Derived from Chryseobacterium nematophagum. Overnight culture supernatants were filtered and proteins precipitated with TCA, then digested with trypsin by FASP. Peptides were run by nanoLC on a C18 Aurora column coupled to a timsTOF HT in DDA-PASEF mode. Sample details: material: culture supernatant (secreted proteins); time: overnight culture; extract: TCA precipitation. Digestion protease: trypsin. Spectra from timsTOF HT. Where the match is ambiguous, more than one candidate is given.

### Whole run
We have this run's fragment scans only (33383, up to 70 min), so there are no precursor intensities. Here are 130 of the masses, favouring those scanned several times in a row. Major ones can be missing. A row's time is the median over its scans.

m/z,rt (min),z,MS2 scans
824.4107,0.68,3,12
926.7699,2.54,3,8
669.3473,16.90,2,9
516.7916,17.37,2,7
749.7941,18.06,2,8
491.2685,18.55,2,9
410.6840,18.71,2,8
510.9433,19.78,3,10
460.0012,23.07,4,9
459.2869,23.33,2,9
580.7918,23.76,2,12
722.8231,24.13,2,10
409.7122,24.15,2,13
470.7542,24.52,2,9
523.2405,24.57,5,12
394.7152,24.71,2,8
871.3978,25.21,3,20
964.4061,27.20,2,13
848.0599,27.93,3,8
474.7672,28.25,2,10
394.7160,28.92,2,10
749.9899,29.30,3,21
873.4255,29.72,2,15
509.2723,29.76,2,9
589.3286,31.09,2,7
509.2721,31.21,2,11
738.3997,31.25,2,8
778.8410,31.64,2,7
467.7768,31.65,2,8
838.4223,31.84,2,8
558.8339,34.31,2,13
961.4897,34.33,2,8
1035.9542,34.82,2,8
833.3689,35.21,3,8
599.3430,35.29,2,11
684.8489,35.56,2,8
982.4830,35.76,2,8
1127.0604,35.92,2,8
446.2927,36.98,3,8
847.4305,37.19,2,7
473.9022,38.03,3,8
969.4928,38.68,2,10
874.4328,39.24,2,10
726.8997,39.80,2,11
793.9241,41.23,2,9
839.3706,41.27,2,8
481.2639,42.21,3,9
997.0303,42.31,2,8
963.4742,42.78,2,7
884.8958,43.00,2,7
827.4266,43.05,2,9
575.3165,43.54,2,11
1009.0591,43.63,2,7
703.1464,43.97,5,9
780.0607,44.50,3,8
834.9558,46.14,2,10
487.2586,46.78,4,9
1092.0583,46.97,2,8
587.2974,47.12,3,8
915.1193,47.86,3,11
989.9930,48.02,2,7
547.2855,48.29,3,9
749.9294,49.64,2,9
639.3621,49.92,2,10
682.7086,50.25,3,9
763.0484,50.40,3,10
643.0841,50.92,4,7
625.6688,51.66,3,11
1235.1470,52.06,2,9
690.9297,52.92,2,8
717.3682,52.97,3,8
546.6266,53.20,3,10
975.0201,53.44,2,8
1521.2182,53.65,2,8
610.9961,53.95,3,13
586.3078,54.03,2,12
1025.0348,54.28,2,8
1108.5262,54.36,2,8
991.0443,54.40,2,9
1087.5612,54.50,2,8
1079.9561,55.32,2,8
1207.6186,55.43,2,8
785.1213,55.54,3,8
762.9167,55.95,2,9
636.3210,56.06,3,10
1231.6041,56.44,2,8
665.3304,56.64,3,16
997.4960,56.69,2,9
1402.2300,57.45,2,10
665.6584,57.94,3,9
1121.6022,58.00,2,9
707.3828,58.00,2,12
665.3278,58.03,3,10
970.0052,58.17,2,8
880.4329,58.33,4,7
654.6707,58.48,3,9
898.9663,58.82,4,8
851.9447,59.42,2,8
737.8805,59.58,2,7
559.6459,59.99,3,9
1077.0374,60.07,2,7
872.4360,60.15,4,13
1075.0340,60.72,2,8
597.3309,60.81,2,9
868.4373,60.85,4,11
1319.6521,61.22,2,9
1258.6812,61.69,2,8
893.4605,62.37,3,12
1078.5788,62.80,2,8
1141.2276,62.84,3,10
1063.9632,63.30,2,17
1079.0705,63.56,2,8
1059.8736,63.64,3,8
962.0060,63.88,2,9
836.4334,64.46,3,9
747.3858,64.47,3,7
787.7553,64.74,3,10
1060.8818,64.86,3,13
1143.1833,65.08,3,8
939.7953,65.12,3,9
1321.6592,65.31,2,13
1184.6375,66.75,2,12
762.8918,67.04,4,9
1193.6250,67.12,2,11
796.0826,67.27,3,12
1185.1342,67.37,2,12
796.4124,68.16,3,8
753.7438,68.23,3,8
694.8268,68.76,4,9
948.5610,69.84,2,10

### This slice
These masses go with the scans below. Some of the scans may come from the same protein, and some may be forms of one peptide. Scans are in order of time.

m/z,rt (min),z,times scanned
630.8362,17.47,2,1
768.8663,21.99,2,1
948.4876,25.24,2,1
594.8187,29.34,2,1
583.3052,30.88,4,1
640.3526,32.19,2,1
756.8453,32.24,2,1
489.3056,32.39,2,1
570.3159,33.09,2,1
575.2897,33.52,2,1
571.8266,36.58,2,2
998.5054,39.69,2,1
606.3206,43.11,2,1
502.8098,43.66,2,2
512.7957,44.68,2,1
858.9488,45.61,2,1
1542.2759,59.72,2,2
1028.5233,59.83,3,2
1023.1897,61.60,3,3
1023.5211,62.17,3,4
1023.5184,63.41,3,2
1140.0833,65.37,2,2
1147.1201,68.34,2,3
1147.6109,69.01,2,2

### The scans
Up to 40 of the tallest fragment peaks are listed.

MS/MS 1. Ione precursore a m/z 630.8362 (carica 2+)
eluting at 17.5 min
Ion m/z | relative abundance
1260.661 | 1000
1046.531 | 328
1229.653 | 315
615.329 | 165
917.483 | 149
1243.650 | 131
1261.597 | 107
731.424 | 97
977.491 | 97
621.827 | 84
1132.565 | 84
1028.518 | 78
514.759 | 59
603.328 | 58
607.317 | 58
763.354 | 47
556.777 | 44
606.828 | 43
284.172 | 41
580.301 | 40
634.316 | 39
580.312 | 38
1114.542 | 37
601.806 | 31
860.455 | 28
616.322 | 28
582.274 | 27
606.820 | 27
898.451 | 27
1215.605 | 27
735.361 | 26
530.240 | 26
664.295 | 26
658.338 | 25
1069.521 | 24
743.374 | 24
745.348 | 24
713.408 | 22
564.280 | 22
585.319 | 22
Assignments:
284.172	y2 +HK
603.328	y5 +GYV
731.424	y6 +K
860.455	y7 +E
917.483	y8 +G
1046.531	y9 +E
580.312	y10 2+ +I
530.240	b5
658.338	b6 +K
977.491	b9 +GYV
1114.542	b10 +H
1028.518	y9-H2O
514.759	y9-H2O 2+
621.827	precursor-H2O 2+
1260.661	precursor
Leading candidate: TIEGEKGYVHK
Reliability: 99%
Alternatives: nothing close
From: SH3 domain-containing protein (D1632_08155, A0A3M7LC13)

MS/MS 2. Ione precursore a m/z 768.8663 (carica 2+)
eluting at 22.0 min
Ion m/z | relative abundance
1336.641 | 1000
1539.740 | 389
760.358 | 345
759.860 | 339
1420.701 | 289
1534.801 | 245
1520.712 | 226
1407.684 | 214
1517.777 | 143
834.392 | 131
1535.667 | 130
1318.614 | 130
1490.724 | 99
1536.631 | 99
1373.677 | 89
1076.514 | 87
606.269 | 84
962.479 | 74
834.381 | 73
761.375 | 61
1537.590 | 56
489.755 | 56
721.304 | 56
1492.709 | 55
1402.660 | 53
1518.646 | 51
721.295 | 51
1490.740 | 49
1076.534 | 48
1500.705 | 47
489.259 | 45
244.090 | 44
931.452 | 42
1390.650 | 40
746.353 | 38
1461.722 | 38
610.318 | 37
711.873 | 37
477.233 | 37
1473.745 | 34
Assignments:
477.233	y5
606.269	y6 +E
721.304	y7 +D
834.381	y8 +L
962.479	y9 +K
1076.514	y10 +N
1336.641	y12 +PY
1407.684	y13 +A
931.452	b8
1318.614	y12-H2O
1390.650	y13-NH3
759.860	precursor-H2O 2+
760.358	precursor-NH3 2+
Leading candidate: EAPYNKLDEGDGTK
Reliability: 99%
Alternatives: nothing close
From: SH3 domain-containing protein (D1632_08155, A0A3M7LC13)

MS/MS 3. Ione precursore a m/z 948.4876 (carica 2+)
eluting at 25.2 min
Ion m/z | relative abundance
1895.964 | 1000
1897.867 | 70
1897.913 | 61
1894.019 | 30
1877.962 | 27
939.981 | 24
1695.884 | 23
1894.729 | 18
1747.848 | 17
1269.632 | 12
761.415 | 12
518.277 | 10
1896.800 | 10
Assignments:
518.277	y4
761.415	y6 +DK
1695.884	y14
939.981	precursor-NH3 2+
1895.964	precursor
Leading candidate: AEVNTITYDKDKIEEK
Reliability: 60%
Alternatives: nothing close
From: DNA-directed RNA polymerase subunit omega (D1631_04140, A0A3M7LEW8), if the peptide is right

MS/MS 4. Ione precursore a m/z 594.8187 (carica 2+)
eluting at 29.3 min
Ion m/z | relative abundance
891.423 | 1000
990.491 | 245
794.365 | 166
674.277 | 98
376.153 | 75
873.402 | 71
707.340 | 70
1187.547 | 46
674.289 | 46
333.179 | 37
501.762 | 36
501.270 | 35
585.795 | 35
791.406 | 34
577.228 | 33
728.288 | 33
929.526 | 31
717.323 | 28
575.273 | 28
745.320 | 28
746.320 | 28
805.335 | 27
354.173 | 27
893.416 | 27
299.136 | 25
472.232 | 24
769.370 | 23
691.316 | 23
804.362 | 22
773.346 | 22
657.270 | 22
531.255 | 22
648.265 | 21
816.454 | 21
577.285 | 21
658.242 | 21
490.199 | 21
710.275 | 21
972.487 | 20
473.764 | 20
Assignments:
333.179	y3 +DAK
707.340	y6 +NPY
354.173	y6 2+
794.365	y7 +S
891.423	y8 +P
990.491	y9 +V
972.487	y9-H2O
299.136	internal PSN
376.153	internal PYD
490.199	internal NPYD
674.277	internal PSNPYD
Leading candidate: VVVPSNPYDAK
Reliability: 99%
Alternatives: nothing close
From: Pyruvate dehydrogenase complex E1 component subunit beta (D1631_06545, A0A3M7THD6)

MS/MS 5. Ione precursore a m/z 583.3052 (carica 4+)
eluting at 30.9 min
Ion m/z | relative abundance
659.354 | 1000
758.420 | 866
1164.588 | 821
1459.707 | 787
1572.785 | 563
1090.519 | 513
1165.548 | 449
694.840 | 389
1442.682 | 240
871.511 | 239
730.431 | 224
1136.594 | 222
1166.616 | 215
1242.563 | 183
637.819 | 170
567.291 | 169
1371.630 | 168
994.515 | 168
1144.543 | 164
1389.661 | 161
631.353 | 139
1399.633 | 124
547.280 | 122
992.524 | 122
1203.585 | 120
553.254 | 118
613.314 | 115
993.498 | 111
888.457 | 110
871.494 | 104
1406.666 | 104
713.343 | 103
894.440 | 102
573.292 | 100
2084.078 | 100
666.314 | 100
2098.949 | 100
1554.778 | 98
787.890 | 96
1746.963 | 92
Assignments:
567.291	y5
1090.519	y9
1203.585	y10 +I
637.819	y11 2+ +A
694.840	y12 2+ +N
1459.707	y13 +A
1572.785	y14 +L
659.354	b5
758.420	b6 +V
871.511	b7 +L
1371.630	y12-NH3
1442.682	y13-NH3
1554.778	y14-H2O
730.431	a6
Leading candidate: YRPEIVLANAIDDRHPDHAK
Reliability: 90%
Alternatives: nothing close
From: Bacillithiol biosynthesis deacetylase BshB1 (bshB1, A0A3M7L885)

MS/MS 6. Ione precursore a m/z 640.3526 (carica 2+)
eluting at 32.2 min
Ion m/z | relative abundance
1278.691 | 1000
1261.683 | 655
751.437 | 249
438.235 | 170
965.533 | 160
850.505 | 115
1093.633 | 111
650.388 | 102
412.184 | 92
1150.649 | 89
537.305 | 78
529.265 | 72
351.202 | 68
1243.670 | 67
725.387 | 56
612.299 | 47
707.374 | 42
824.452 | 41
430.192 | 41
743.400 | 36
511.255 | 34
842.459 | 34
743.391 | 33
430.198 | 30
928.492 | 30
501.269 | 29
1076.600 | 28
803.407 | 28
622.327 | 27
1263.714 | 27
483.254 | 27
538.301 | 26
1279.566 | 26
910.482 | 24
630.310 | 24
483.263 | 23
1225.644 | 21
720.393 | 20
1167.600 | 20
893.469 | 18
Assignments:
351.202	y3 +FGK
438.235	y4 +S
537.305	y5 +V
650.388	y6 +L
751.437	y7 +T
850.505	y8 +V
965.533	y9 +D
483.263	y9 2+
1093.633	y10 +K
1150.649	y11 +G
430.192	b4
529.265	b5 +V
630.310	b6 +T
743.391	b7 +L
842.459	b8 +V
1076.600	y10-NH3
412.184	b4-H2O
511.255	b5-H2O
612.299	b6-H2O
725.387	b7-H2O
824.452	b8-H2O
501.269	a5
Leading candidate: EGKDVTLVSFGK
Reliability: 99%
Alternatives: nothing close
From: Pyruvate dehydrogenase complex E1 component subunit beta (D1631_06545, A0A3M7THD6)

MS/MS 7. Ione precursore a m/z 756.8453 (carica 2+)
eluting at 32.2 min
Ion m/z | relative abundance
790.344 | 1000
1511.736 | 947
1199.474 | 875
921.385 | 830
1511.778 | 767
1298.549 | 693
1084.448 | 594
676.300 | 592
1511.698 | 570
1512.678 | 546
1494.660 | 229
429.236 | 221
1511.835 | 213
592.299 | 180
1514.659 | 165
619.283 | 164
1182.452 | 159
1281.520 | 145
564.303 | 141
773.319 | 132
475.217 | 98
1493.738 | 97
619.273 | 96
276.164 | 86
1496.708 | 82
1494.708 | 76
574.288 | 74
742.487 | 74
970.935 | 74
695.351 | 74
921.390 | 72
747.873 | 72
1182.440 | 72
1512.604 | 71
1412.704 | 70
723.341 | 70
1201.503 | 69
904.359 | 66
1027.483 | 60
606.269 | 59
Assignments:
276.164	y2 +TR
619.283	y5 +NND
676.300	y6 +G
790.344	y7 +N
921.385	y8 +M
1084.448	y9 +Y
1199.474	y10 +D
1298.549	y11 +V
429.236	b4
592.299	b5 +Y
723.341	b6 +M
773.319	y7-NH3
904.359	y8-NH3
1182.452	y10-NH3
1281.520	y11-NH3
574.288	b5-H2O
564.303	a5
1512.678	precursor
Leading candidate: TLVDYMNGNNDTR
Reliability: 99%
Alternatives: nothing close
From: SusD/RagB family nutrient-binding outer membrane lipoprotein (D1632_16905, A0A3M7L8W0)

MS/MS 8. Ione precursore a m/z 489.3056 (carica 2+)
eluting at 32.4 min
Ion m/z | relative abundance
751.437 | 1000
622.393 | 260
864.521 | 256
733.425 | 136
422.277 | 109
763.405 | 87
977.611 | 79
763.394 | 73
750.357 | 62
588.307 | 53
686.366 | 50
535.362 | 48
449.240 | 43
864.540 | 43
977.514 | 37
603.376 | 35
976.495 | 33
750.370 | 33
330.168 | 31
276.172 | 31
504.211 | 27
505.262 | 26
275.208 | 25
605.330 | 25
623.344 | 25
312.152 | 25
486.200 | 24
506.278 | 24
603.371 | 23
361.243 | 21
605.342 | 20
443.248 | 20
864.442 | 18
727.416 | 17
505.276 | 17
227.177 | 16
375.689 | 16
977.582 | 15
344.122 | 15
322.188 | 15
Assignments:
275.208	y2 +KK
422.277	y3 +F
535.362	y4 +I
622.393	y5 +S
751.437	y6 +E
864.521	y7 +I
227.177	b2 +LI
443.248	b4 +ES
733.425	y6-H2O
977.611	precursor
276.172	internal FK
330.168	internal IES
Leading candidate: LIESIFKK
Reliability: 99%
Alternatives: nothing close
From: SH3 domain-containing protein (D1632_08155, A0A3M7LC13)

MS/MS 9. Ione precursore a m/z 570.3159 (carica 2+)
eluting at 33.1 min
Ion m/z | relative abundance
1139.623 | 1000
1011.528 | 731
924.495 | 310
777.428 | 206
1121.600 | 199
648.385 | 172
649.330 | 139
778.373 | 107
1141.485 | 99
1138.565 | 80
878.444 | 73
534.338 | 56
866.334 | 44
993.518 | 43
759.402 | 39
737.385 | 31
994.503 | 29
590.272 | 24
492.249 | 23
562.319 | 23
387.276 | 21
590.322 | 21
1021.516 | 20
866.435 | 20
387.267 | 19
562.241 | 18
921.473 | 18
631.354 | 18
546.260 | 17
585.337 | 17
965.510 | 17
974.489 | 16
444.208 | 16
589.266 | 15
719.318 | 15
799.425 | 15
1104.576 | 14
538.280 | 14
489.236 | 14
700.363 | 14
Assignments: none made
Leading candidate: no reliable match

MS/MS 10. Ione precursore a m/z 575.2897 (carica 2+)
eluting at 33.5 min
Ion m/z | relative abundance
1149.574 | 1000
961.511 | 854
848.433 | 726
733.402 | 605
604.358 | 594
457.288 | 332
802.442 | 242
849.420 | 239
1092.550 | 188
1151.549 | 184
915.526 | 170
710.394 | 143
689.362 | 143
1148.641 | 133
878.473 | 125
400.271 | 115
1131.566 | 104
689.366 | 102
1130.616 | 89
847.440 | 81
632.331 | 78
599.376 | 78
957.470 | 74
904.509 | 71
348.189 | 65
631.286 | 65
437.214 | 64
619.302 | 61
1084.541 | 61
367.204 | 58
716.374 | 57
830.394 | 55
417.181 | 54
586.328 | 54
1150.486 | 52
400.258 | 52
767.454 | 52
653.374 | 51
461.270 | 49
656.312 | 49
Assignments:
400.271	y3 +PKR
457.288	y4 +G
604.358	y5 +F
733.402	y6 +E
367.204	y6 2+
848.433	y7 +D
961.511	y8 +L
1092.550	y9 +M
417.181	b4
716.374	y6-NH3
1149.574	precursor
Leading candidate: GMLDEFGPKR
Reliability: 99%
Alternatives: nothing close
From: Pyruvate dehydrogenase complex E1 component subunit beta (D1631_06545, A0A3M7THD6)

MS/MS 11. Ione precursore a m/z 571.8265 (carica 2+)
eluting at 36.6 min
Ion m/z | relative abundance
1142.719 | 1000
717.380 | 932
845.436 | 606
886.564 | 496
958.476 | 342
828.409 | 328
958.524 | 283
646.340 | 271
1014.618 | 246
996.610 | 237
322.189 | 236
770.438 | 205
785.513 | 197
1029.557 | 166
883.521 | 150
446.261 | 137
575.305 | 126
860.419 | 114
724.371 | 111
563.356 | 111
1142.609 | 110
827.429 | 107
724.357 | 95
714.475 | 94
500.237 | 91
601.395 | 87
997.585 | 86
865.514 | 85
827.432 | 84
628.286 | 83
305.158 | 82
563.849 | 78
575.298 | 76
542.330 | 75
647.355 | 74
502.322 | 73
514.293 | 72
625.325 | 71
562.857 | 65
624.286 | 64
Assignments:
446.261	y4
575.305	y5 +E
646.340	y6 +A
717.380	y7 +A
845.436	y8 +Q
958.524	y9 +I
1029.557	y10 +A
827.429	y8-H2O
828.409	y8-NH3
Leading candidate: LAIQAAEDLAK
Reliability: 99%
Alternatives: nothing close
From: Pyruvate dehydrogenase complex E1 component subunit beta (D1631_06545, A0A3M7THD6)

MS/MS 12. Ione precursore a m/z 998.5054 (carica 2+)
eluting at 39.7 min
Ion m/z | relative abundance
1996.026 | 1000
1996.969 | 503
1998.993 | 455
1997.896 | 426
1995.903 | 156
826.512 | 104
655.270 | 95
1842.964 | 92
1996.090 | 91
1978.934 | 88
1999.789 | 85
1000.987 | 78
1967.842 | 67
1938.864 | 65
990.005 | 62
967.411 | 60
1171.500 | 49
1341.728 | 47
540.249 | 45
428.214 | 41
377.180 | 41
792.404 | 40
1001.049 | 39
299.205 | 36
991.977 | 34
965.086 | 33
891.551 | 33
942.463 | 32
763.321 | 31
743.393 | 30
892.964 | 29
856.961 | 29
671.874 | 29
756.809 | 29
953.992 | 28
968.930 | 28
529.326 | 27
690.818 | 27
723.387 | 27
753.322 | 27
Assignments:
529.326	y5
826.512	y8 +PVT
1341.728	y13
377.180	b3 +TQF
540.249	b4 +Y
655.270	b5 +D
990.005	precursor-NH3 2+
Leading candidate: TQFYDPTSTEPVTPIATK
Reliability: 90%
Alternatives: nothing close
From: Bacillithiol biosynthesis deacetylase BshB1 (bshB1, A0A3M7L885)

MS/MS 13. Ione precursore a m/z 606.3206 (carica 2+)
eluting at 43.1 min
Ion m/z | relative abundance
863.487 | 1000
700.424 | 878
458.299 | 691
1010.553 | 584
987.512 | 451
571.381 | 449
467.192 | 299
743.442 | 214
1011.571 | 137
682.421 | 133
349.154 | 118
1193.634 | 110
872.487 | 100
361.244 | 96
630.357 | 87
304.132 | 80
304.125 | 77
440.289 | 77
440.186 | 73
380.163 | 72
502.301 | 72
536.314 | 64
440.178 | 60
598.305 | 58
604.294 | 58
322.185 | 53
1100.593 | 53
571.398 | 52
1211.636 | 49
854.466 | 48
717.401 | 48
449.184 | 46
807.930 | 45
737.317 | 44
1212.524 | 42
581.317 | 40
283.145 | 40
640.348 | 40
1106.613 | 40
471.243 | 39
Assignments:
361.244	y3 +TLK
458.299	y4 +P
571.381	y5 +L
700.424	y6 +E
863.487	y7 +Y
1010.553	y8 +F
349.154	b3 +SNF
440.289	y4-H2O
682.421	y6-H2O
737.317	b6-NH3
1211.636	precursor
440.178	internal FYE
Leading candidate: SNFYELPTLK
Reliability: 99%
Alternatives: nothing close
From: SH3 domain-containing protein (D1632_08155, A0A3M7LC13)

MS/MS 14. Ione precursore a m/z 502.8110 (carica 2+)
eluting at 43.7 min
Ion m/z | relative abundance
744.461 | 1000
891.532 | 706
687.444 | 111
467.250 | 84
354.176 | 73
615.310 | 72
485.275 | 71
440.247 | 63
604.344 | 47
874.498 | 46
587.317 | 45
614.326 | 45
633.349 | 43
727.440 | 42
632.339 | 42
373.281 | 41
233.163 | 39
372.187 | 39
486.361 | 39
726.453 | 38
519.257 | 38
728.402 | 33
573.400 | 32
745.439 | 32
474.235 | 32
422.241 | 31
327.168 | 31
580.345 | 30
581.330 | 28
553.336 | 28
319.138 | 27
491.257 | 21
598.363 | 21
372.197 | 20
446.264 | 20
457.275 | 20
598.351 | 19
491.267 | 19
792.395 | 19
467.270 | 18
Assignments:
373.281	y3 +LLK
486.361	y4 +L
573.400	y5 +S
687.444	y6 +N
744.461	y7 +G
891.532	y8 +F
446.264	y8 2+
519.257	b5
632.339	b6 +L
726.453	y7-H2O
727.440	y7-NH3
874.498	y8-NH3
614.326	b6-H2O
615.310	b6-NH3
728.402	b7-NH3
233.163	a2
604.344	a6
319.138	internal FGN
372.187	internal GNSL
Leading candidate: IFGNSLLLK
Reliability: 99%
Alternatives: nothing close
From: SusD/RagB family nutrient-binding outer membrane lipoprotein (D1632_16905, A0A3M7L8W0)

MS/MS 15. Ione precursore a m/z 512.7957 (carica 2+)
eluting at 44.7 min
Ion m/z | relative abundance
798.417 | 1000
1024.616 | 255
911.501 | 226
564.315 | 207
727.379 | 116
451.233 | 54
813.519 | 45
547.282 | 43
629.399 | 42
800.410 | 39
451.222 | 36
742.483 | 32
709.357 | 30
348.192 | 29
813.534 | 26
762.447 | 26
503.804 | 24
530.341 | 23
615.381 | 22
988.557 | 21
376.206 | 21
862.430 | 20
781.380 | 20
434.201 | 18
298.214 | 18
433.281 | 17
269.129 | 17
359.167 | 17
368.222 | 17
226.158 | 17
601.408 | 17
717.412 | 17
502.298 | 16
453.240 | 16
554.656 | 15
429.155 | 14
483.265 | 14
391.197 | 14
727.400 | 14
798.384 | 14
Assignments:
451.233	y3 +FER
564.315	y4 +L
727.379	y5 +Y
798.417	y6 +A
911.501	y7 +I
298.214	b3 +IIA
434.201	y3-NH3
391.197	y6-NH3 2+
348.192	internal IAY
Leading candidate: IIAYLFER
Reliability: 99%
Alternatives: nothing close
From: SH3 domain-containing protein (D1632_08155, A0A3M7LC13)

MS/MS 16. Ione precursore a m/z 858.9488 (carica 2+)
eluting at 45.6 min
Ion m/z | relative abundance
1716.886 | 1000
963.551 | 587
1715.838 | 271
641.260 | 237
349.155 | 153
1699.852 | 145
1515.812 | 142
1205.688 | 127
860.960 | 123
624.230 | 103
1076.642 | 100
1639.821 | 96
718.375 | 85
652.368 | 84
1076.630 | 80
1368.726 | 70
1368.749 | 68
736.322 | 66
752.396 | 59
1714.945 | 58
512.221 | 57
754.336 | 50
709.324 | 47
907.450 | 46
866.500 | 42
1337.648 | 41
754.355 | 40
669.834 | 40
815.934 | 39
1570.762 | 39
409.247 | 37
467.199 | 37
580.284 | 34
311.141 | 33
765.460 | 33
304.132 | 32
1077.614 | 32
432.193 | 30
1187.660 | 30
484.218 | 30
Relative to scan 13, the neutral mass is about 505.26 Da heavier. Shared peaks include scan 13's b3. Shifted by that mass: that scan's y3 to 866.500 (y7 here), y4 to 963.551 (y8 here), y5 to 1076.630 (y9 here), y6 to 1205.688 (y10 here), y7 to 1368.749 (y11 here).
Assignments:
409.247	y3 +YVK
652.368	y5 +KD
765.460	y6 +L
866.500	y7 +T
963.551	y8 +P
1076.630	y9 +L
1205.688	y10 +E
1368.749	y11 +Y
1515.812	y12 +F
349.155	b3 +SNF
512.221	b4 +Y
641.260	b5 +E
754.336	b6 +L
1570.762	b13
1187.660	y10-H2O
624.230	b5-NH3
736.322	b6-H2O
484.218	a4
1716.886	precursor
311.141	internal FY
718.375	internal PTLKDY
Leading candidate: SNFYELPTLKDYVK
Reliability: 99%
Alternatives: nothing close
From: SH3 domain-containing protein (D1632_08155, A0A3M7LC13)

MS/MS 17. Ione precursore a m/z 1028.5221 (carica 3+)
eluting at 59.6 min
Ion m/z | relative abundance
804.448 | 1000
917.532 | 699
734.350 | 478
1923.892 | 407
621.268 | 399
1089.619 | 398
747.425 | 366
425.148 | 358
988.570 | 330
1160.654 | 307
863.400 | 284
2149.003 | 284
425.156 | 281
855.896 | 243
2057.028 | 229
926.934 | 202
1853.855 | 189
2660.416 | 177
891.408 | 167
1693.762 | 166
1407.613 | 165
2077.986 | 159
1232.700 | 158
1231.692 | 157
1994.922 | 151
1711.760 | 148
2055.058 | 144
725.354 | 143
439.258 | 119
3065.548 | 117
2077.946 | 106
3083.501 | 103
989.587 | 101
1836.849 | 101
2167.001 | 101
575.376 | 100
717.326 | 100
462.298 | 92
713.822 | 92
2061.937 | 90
Assignments:
462.298	y4
575.376	y5 +L
747.425	y7 +GD
804.448	y8 +G
917.532	y9 +I
988.570	y10 +A
1089.619	y11 +T
1160.654	y12 +A
1231.692	y13 +A
425.148	b3 +M[+15.9949]NY
621.268	b5 +PV
734.350	b6 +I
863.400	b7 +E
1923.892	b18
1994.922	b19 +A
2167.001	b21 +TA
717.326	b6-NH3
1693.762	b15-NH3
2077.946	b20-H2O
2149.003	b21-H2O
439.258	internal PVIE
1232.700	y13 isotope
Leading candidate: M[+15.9949]NYPVIEYQTNGANVAAAATAIGGDLLTTK
Reliability: 90%
Alternatives: nothing close
From: SusD/RagB family nutrient-binding outer membrane lipoprotein (D1632_16905, A0A3M7L8W0)

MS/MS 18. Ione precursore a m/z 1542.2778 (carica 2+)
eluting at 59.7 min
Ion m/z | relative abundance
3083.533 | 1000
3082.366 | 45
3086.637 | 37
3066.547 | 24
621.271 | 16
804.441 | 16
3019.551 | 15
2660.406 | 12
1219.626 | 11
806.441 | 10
Assignments:
804.441	y8
621.271	b5
3083.533	precursor
Leading candidate: M[+15.9949]NYPVIEYQTNGANVAAAATAIGGDLLTTK
Reliability: 60%
Alternatives: nothing close
From: SusD/RagB family nutrient-binding outer membrane lipoprotein (D1632_16905, A0A3M7L8W0), if the peptide is right

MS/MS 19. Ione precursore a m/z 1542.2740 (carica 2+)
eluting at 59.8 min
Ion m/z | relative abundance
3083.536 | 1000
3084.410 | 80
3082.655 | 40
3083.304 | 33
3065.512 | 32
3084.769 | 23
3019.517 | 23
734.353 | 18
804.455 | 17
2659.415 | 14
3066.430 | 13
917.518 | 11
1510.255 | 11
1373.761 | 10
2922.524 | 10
Same neutral mass as scan 17, in a different charge state and at about the same time. Shared peaks include that scan's b6, y8 and y9.
Assignments:
804.455	y8
917.518	y9 +I
1373.761	y15
2659.415	y27
734.353	b6
3083.536	precursor
Leading candidate: M[+15.9949]NYPVIEYQTNGANVAAAATAIGGDLLTTK
Reliability: 60%
Alternatives: nothing close
From: SusD/RagB family nutrient-binding outer membrane lipoprotein (D1632_16905, A0A3M7L8W0), if the peptide is right

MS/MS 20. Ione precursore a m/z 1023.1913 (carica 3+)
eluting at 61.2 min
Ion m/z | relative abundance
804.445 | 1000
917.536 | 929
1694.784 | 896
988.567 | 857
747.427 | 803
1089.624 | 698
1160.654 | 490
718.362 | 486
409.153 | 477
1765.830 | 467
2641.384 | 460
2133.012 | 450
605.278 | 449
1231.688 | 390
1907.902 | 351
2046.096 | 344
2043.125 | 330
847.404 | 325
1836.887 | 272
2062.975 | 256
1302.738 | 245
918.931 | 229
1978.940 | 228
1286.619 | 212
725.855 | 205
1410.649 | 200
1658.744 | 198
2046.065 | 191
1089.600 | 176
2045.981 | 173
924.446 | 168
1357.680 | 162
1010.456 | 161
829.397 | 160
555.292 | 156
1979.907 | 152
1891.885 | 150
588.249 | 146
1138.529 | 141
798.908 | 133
Compared with scan 17, this peptide measures about 15.99 Da lighter. Recurring here: that scan's y7, y8, y9, y10, y11, y12 and y13. Shifted by that mass: scan 17's b3 to 409.153, b5 to 605.278, b6 to 718.362, b7 to 847.404, b18 to 1907.902.
Assignments:
747.427	y7
804.445	y8 +G
917.536	y9 +I
988.567	y10 +A
1089.624	y11 +T
1160.654	y12 +A
1231.688	y13 +A
1302.738	y14 +A
409.153	b3 +MNY
605.278	b5 +PV
718.362	b6 +I
847.404	b7 +E
1010.456	b8 +Y
1138.529	b9 +Q
1410.649	b12 +TNG
1694.784	b15 +ANV
1765.830	b16 +A
1836.887	b17 +A
1907.902	b18 +A
1978.940	b19 +A
2641.384	y27-H2O
588.249	b5-NH3
829.397	b7-H2O
2062.975	b20-NH3
2133.012	b21-H2O
Leading candidate: MNYPVIEYQTNGANVAAAATAIGGDLLTTK
Reliability: 99%
Alternatives: nothing close
From: SusD/RagB family nutrient-binding outer membrane lipoprotein (D1632_16905, A0A3M7L8W0)

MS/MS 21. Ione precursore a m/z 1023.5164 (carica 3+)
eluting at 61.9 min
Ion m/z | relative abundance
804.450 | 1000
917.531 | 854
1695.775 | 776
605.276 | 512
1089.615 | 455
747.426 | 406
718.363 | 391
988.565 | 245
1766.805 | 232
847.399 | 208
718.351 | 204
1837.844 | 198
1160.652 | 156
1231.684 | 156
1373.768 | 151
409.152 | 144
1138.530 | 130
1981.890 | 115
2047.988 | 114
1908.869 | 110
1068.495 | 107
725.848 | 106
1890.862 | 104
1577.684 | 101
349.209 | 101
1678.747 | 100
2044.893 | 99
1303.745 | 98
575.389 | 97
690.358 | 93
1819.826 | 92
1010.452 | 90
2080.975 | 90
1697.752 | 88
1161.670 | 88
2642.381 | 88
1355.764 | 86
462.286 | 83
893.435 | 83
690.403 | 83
Against scan 20, this peptide measures about 0.98 Da heavier. Shared peaks include scan 20's b9, y7, y8, y9, y10, y11, y12 and y13. Moved by the same mass: that scan's b15 to 1695.775, b16 to 1766.805, b17 to 1837.844, b18 to 1908.869.
Assignments:
349.209	y3 +TTK
462.286	y4 +L
690.403	y6 +DL
747.426	y7 +G
804.450	y8 +G
917.531	y9 +I
988.565	y10 +A
1089.615	y11 +T
1160.652	y12 +A
1231.684	y13 +A
1373.768	y15 +AA
409.152	b3 +MNY
605.276	b5 +PV
718.363	b6 +I
847.399	b7 +E
1010.452	b8 +Y
1138.530	b9 +Q
1695.775	b15
1766.805	b16 +A
1837.844	b17 +A
1908.869	b18 +A
2080.975	b20 +AT
1355.764	y15-H2O
2642.381	y27-H2O
1678.747	b15-NH3
1819.826	b17-H2O
1890.862	b18-H2O
Leading candidate: MNYPVIEYQTN[+0.9840]GANVAAAATAIGGDLLTTK
Reliability: 80%
Alternatives: MNYPVIEYQTNGAN[+0.9840]VAAAATAIGGDLLTTK (10%)
From: SusD/RagB family nutrient-binding outer membrane lipoprotein (D1632_16905, A0A3M7L8W0)

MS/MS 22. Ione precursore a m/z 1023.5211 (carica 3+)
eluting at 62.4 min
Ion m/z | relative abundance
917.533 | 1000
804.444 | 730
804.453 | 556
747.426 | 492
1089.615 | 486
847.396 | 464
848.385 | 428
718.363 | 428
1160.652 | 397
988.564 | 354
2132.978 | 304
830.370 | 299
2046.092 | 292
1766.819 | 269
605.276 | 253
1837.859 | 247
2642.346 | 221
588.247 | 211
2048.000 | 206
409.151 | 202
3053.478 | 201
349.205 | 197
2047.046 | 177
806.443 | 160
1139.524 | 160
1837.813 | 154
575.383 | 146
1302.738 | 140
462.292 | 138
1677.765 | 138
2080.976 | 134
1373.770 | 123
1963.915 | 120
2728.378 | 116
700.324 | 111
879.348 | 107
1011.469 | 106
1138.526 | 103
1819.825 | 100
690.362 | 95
Against scan 20, this peptide measures about 0.99 Da heavier. The peaks in common include that scan's b9, y7, y8, y9, y10, y11, y12 and y14. Shifted by that mass: that scan's b16 to 1766.819, b17 to 1837.859.
Assignments:
349.205	y3 +TTK
462.292	y4 +L
575.383	y5 +L
747.426	y7 +GD
804.444	y8 +G
917.533	y9 +I
988.564	y10 +A
1089.615	y11 +T
1160.652	y12 +A
1302.738	y14 +AA
1373.770	y15 +A
409.151	b3 +MNY
605.276	b5 +PV
718.363	b6 +I
847.396	b7 +E
1138.526	b9 +YQ
1766.819	b16
1837.859	b17 +A
2080.976	b20 +AAT
2642.346	y27-H2O
588.247	b5-NH3
830.370	b7-NH3
1677.765	b15-H2O
1819.825	b17-H2O
690.362	a6
Leading candidate: MNYPVIEYQTN[+0.9840]GANVAAAATAIGGDLLTTK
Reliability: 75%
Alternatives: MNYPVIEYQTNGAN[+0.9840]VAAAATAIGGDLLTTK (10%)
From: SusD/RagB family nutrient-binding outer membrane lipoprotein (D1632_16905, A0A3M7L8W0)

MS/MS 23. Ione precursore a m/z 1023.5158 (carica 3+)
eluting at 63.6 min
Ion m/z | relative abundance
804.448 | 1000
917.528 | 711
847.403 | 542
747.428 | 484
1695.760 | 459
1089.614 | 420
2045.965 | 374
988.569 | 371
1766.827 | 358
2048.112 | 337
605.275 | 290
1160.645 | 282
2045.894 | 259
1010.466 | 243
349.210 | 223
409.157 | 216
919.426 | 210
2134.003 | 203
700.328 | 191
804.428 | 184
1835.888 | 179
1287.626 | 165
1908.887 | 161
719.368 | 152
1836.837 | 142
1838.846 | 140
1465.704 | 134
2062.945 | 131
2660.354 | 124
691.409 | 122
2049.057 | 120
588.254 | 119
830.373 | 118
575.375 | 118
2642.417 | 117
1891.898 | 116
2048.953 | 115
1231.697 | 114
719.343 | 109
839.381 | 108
Compared with scan 20, the neutral mass is about 0.97 Da heavier. The peaks in common include that scan's b8, y7, y8, y9, y10, y11, y12 and y13. Moved by the same mass: scan 20's b15 to 1695.760, b16 to 1766.827, b18 to 1908.887.
Assignments:
349.210	y3 +TTK
575.375	y5 +LL
747.428	y7 +GD
804.448	y8 +G
917.528	y9 +I
988.569	y10 +A
1089.614	y11 +T
1160.645	y12 +A
1231.697	y13 +A
2660.354	y27
409.157	b3 +MNY
605.275	b5 +PV
847.403	b7 +IE
1010.466	b8 +Y
1695.760	b15
1766.827	b16 +A
1908.887	b18 +AA
2642.417	y27-H2O
588.254	b5-NH3
830.373	b7-NH3
2062.945	b20-H2O
2134.003	b21-H2O
Leading candidate: MNYPVIEYQTN[+0.9840]GANVAAAATAIGGDLLTTK
Reliability: 65%
Alternatives: MNYPVIEYQTNGAN[+0.9840]VAAAATAIGGDLLTTK (20%); MNYPVIEYQ[+0.9840]TNGANVAAAATAIGGDLLTTK (10%)
From: SusD/RagB family nutrient-binding outer membrane lipoprotein (D1632_16905, A0A3M7L8W0)

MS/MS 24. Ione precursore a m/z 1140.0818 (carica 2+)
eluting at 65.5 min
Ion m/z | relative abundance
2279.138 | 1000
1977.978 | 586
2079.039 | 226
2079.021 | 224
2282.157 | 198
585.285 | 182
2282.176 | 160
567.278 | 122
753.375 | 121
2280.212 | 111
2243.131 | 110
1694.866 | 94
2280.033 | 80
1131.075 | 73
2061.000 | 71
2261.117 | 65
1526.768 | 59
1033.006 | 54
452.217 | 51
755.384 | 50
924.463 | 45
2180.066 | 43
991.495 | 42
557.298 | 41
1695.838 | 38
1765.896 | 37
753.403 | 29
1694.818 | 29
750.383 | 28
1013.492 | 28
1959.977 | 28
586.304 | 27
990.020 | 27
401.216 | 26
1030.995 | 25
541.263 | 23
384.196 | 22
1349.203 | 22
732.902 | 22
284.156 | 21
Assignments:
924.463	y7
1526.768	y13
1694.866	y15 +PA
1765.896	y16 +A
1977.978	y18 +PD
2079.021	y19 +T
2180.066	y20 +T
585.285	b6
753.375	b8 +PA
1013.492	b10 +PY
1959.977	y18-H2O
2061.000	y19-H2O
284.156	b3-H2O
567.278	b6-H2O
1131.075	precursor-H2O 2+
2279.138	precursor
452.217	internal PDAPA
Leading candidate: VTTPDAPAPYSAALFAEWFPK
Reliability: 90%
Alternatives: nothing close
From: Pyruvate dehydrogenase complex E1 component subunit beta (D1631_06545, A0A3M7THD6)

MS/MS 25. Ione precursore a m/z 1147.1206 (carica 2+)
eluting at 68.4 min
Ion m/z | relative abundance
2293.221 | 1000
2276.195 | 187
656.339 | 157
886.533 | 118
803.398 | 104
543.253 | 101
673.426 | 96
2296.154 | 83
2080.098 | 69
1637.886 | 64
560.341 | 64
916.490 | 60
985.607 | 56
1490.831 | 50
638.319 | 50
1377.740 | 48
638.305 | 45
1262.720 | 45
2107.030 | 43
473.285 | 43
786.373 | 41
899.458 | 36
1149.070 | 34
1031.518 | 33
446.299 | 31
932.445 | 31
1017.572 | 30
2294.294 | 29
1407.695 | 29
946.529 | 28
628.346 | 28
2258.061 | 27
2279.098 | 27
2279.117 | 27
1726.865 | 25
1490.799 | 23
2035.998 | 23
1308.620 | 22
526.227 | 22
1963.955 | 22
Assignments:
446.299	y4
560.341	y5 +N
673.426	y6 +L
886.533	y8 +NV
985.607	y9 +V
1262.720	y11 +NY
1377.740	y12 +D
1490.831	y13 +L
1637.886	y14 +F
2080.098	y18
543.253	b5
656.339	b6 +I
803.398	b7 +F
916.490	b8 +L
1031.518	b9 +D
1308.620	b11 +NY
1407.695	b12 +V
526.227	b5-NH3
638.319	b6-H2O
786.373	b7-NH3
899.458	b8-NH3
628.346	a6
2293.221	precursor
Leading candidate: NVSNQIFLDNYVNVLNSLVK
Reliability: 99%
Alternatives: nothing close
From: SusD/RagB family nutrient-binding outer membrane lipoprotein (D1632_16905, A0A3M7L8W0)

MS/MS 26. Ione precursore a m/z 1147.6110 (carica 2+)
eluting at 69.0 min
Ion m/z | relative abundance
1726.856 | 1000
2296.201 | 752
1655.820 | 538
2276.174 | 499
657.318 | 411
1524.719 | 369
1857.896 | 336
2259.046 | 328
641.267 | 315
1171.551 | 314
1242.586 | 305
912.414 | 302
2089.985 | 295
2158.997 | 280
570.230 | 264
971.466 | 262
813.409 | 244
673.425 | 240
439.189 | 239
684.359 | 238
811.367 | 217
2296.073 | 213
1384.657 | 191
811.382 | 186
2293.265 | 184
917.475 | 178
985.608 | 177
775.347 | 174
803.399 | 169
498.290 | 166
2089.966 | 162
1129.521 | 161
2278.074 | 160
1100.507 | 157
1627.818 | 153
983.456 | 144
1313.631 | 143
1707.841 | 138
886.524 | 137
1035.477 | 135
Assignments:
673.425	y6
886.524	y8 +NV
985.608	y9 +V
657.318	b6
917.475	b8 +FL
1129.521	b10-NH3
Leading candidate: NVSNQ[+0.9840]IFLDNYVNVLNSLVK
Reliability: 40%
Alternatives: NVSN[+0.9840]QIFLDNYVNVLNSLVK (30%); N[+0.9840]VSNQIFLDNYVNVLNSLVK (15%)
From: SusD/RagB family nutrient-binding outer membrane lipoprotein (D1632_16905, A0A3M7L8W0)

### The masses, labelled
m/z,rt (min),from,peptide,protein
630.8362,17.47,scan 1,TIEGEKGYVHK,SH3 domain-containing protein (A0A3M7LC13)
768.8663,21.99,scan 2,EAPYNKLDEGDGTK,SH3 domain-containing protein (A0A3M7LC13)
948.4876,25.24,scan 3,AEVNTITYDKDKIEEK (uncertain),"DNA-directed RNA polymerase subunit omega (A0A3M7LEW8), if the peptide is right"
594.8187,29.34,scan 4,VVVPSNPYDAK,Pyruvate dehydrogenase complex E1 component subunit beta (A0A3M7THD6)
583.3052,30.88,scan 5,YRPEIVLANAIDDRHPDHAK,bshB1
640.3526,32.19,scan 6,EGKDVTLVSFGK,Pyruvate dehydrogenase complex E1 component subunit beta (A0A3M7THD6)
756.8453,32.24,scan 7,TLVDYMNGNNDTR,SusD/RagB family nutrient-binding outer membrane lipoprotein (A0A3M7L8W0)
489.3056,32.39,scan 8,LIESIFKK,SH3 domain-containing protein (A0A3M7LC13)
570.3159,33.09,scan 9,unknown,-
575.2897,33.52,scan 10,GMLDEFGPKR,Pyruvate dehydrogenase complex E1 component subunit beta (A0A3M7THD6)
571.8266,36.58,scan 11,LAIQAAEDLAK,Pyruvate dehydrogenase complex E1 component subunit beta (A0A3M7THD6)
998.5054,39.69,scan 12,TQFYDPTSTEPVTPIATK,bshB1
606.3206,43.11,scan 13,SNFYELPTLK,SH3 domain-containing protein (A0A3M7LC13)
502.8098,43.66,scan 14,IFGNSLLLK,SusD/RagB family nutrient-binding outer membrane lipoprotein (A0A3M7L8W0)
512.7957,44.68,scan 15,IIAYLFER,SH3 domain-containing protein (A0A3M7LC13)
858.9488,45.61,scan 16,SNFYELPTLKDYVK,SH3 domain-containing protein (A0A3M7LC13)
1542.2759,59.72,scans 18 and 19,M[+15.9949]NYPVIEYQTNGANVAAAATAIGGDLLTTK (uncertain),"SusD/RagB family nutrient-binding outer membrane lipoprotein (A0A3M7L8W0), if the peptide is right"
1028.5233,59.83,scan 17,M[+15.9949]NYPVIEYQTNGANVAAAATAIGGDLLTTK,SusD/RagB family nutrient-binding outer membrane lipoprotein (A0A3M7L8W0)
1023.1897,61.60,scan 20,MNYPVIEYQTNGANVAAAATAIGGDLLTTK,SusD/RagB family nutrient-binding outer membrane lipoprotein (A0A3M7L8W0)
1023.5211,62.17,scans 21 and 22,MNYPVIEYQTN[+0.9840]GANVAAAATAIGGDLLTTK (site uncertain),SusD/RagB family nutrient-binding outer membrane lipoprotein (A0A3M7L8W0)
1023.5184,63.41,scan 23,MNYPVIEYQTN[+0.9840]GANVAAAATAIGGDLLTTK (site uncertain),SusD/RagB family nutrient-binding outer membrane lipoprotein (A0A3M7L8W0)
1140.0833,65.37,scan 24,VTTPDAPAPYSAALFAEWFPK,Pyruvate dehydrogenase complex E1 component subunit beta (A0A3M7THD6)
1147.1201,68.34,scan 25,NVSNQIFLDNYVNVLNSLVK,SusD/RagB family nutrient-binding outer membrane lipoprotein (A0A3M7L8W0)
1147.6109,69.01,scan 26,NVSNQ[+0.9840]IFLDNYVNVLNSLVK (site uncertain),SusD/RagB family nutrient-binding outer membrane lipoprotein (A0A3M7L8W0)

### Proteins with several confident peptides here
- Scans 1, 2, 8, 13, 15 and 16: 6 peptides of SH3 domain-containing protein (D1632_08155, A0A3M7LC13). These scans cover residues 41-54, 182-189, 264-271, 298-311 and 368-378 of its 383 residues.
- Scans 4, 6, 10, 11 and 24: 5 peptides of Pyruvate dehydrogenase complex E1 component subunit beta (D1631_06545, A0A3M7THD6). These scans cover residues 43-52, 145-155, 200-211, 215-225 and 291-311 of its 326 residues.
- Scans 5 and 12: 2 peptides of Bacillithiol biosynthesis deacetylase BshB1 (bshB1, A0A3M7L885). These scans cover residues 95-114 and 181-198 of its 239 residues.
- Scans 7, 14, 17, 20, 21, 22, 23, 25 and 26: 4 peptides of SusD/RagB family nutrient-binding outer membrane lipoprotein (D1632_16905, A0A3M7L8W0). These scans cover residues 83-102, 215-223, 287-299 and 447-476 of its 482 residues. Scans 18 and 19 may belong here too.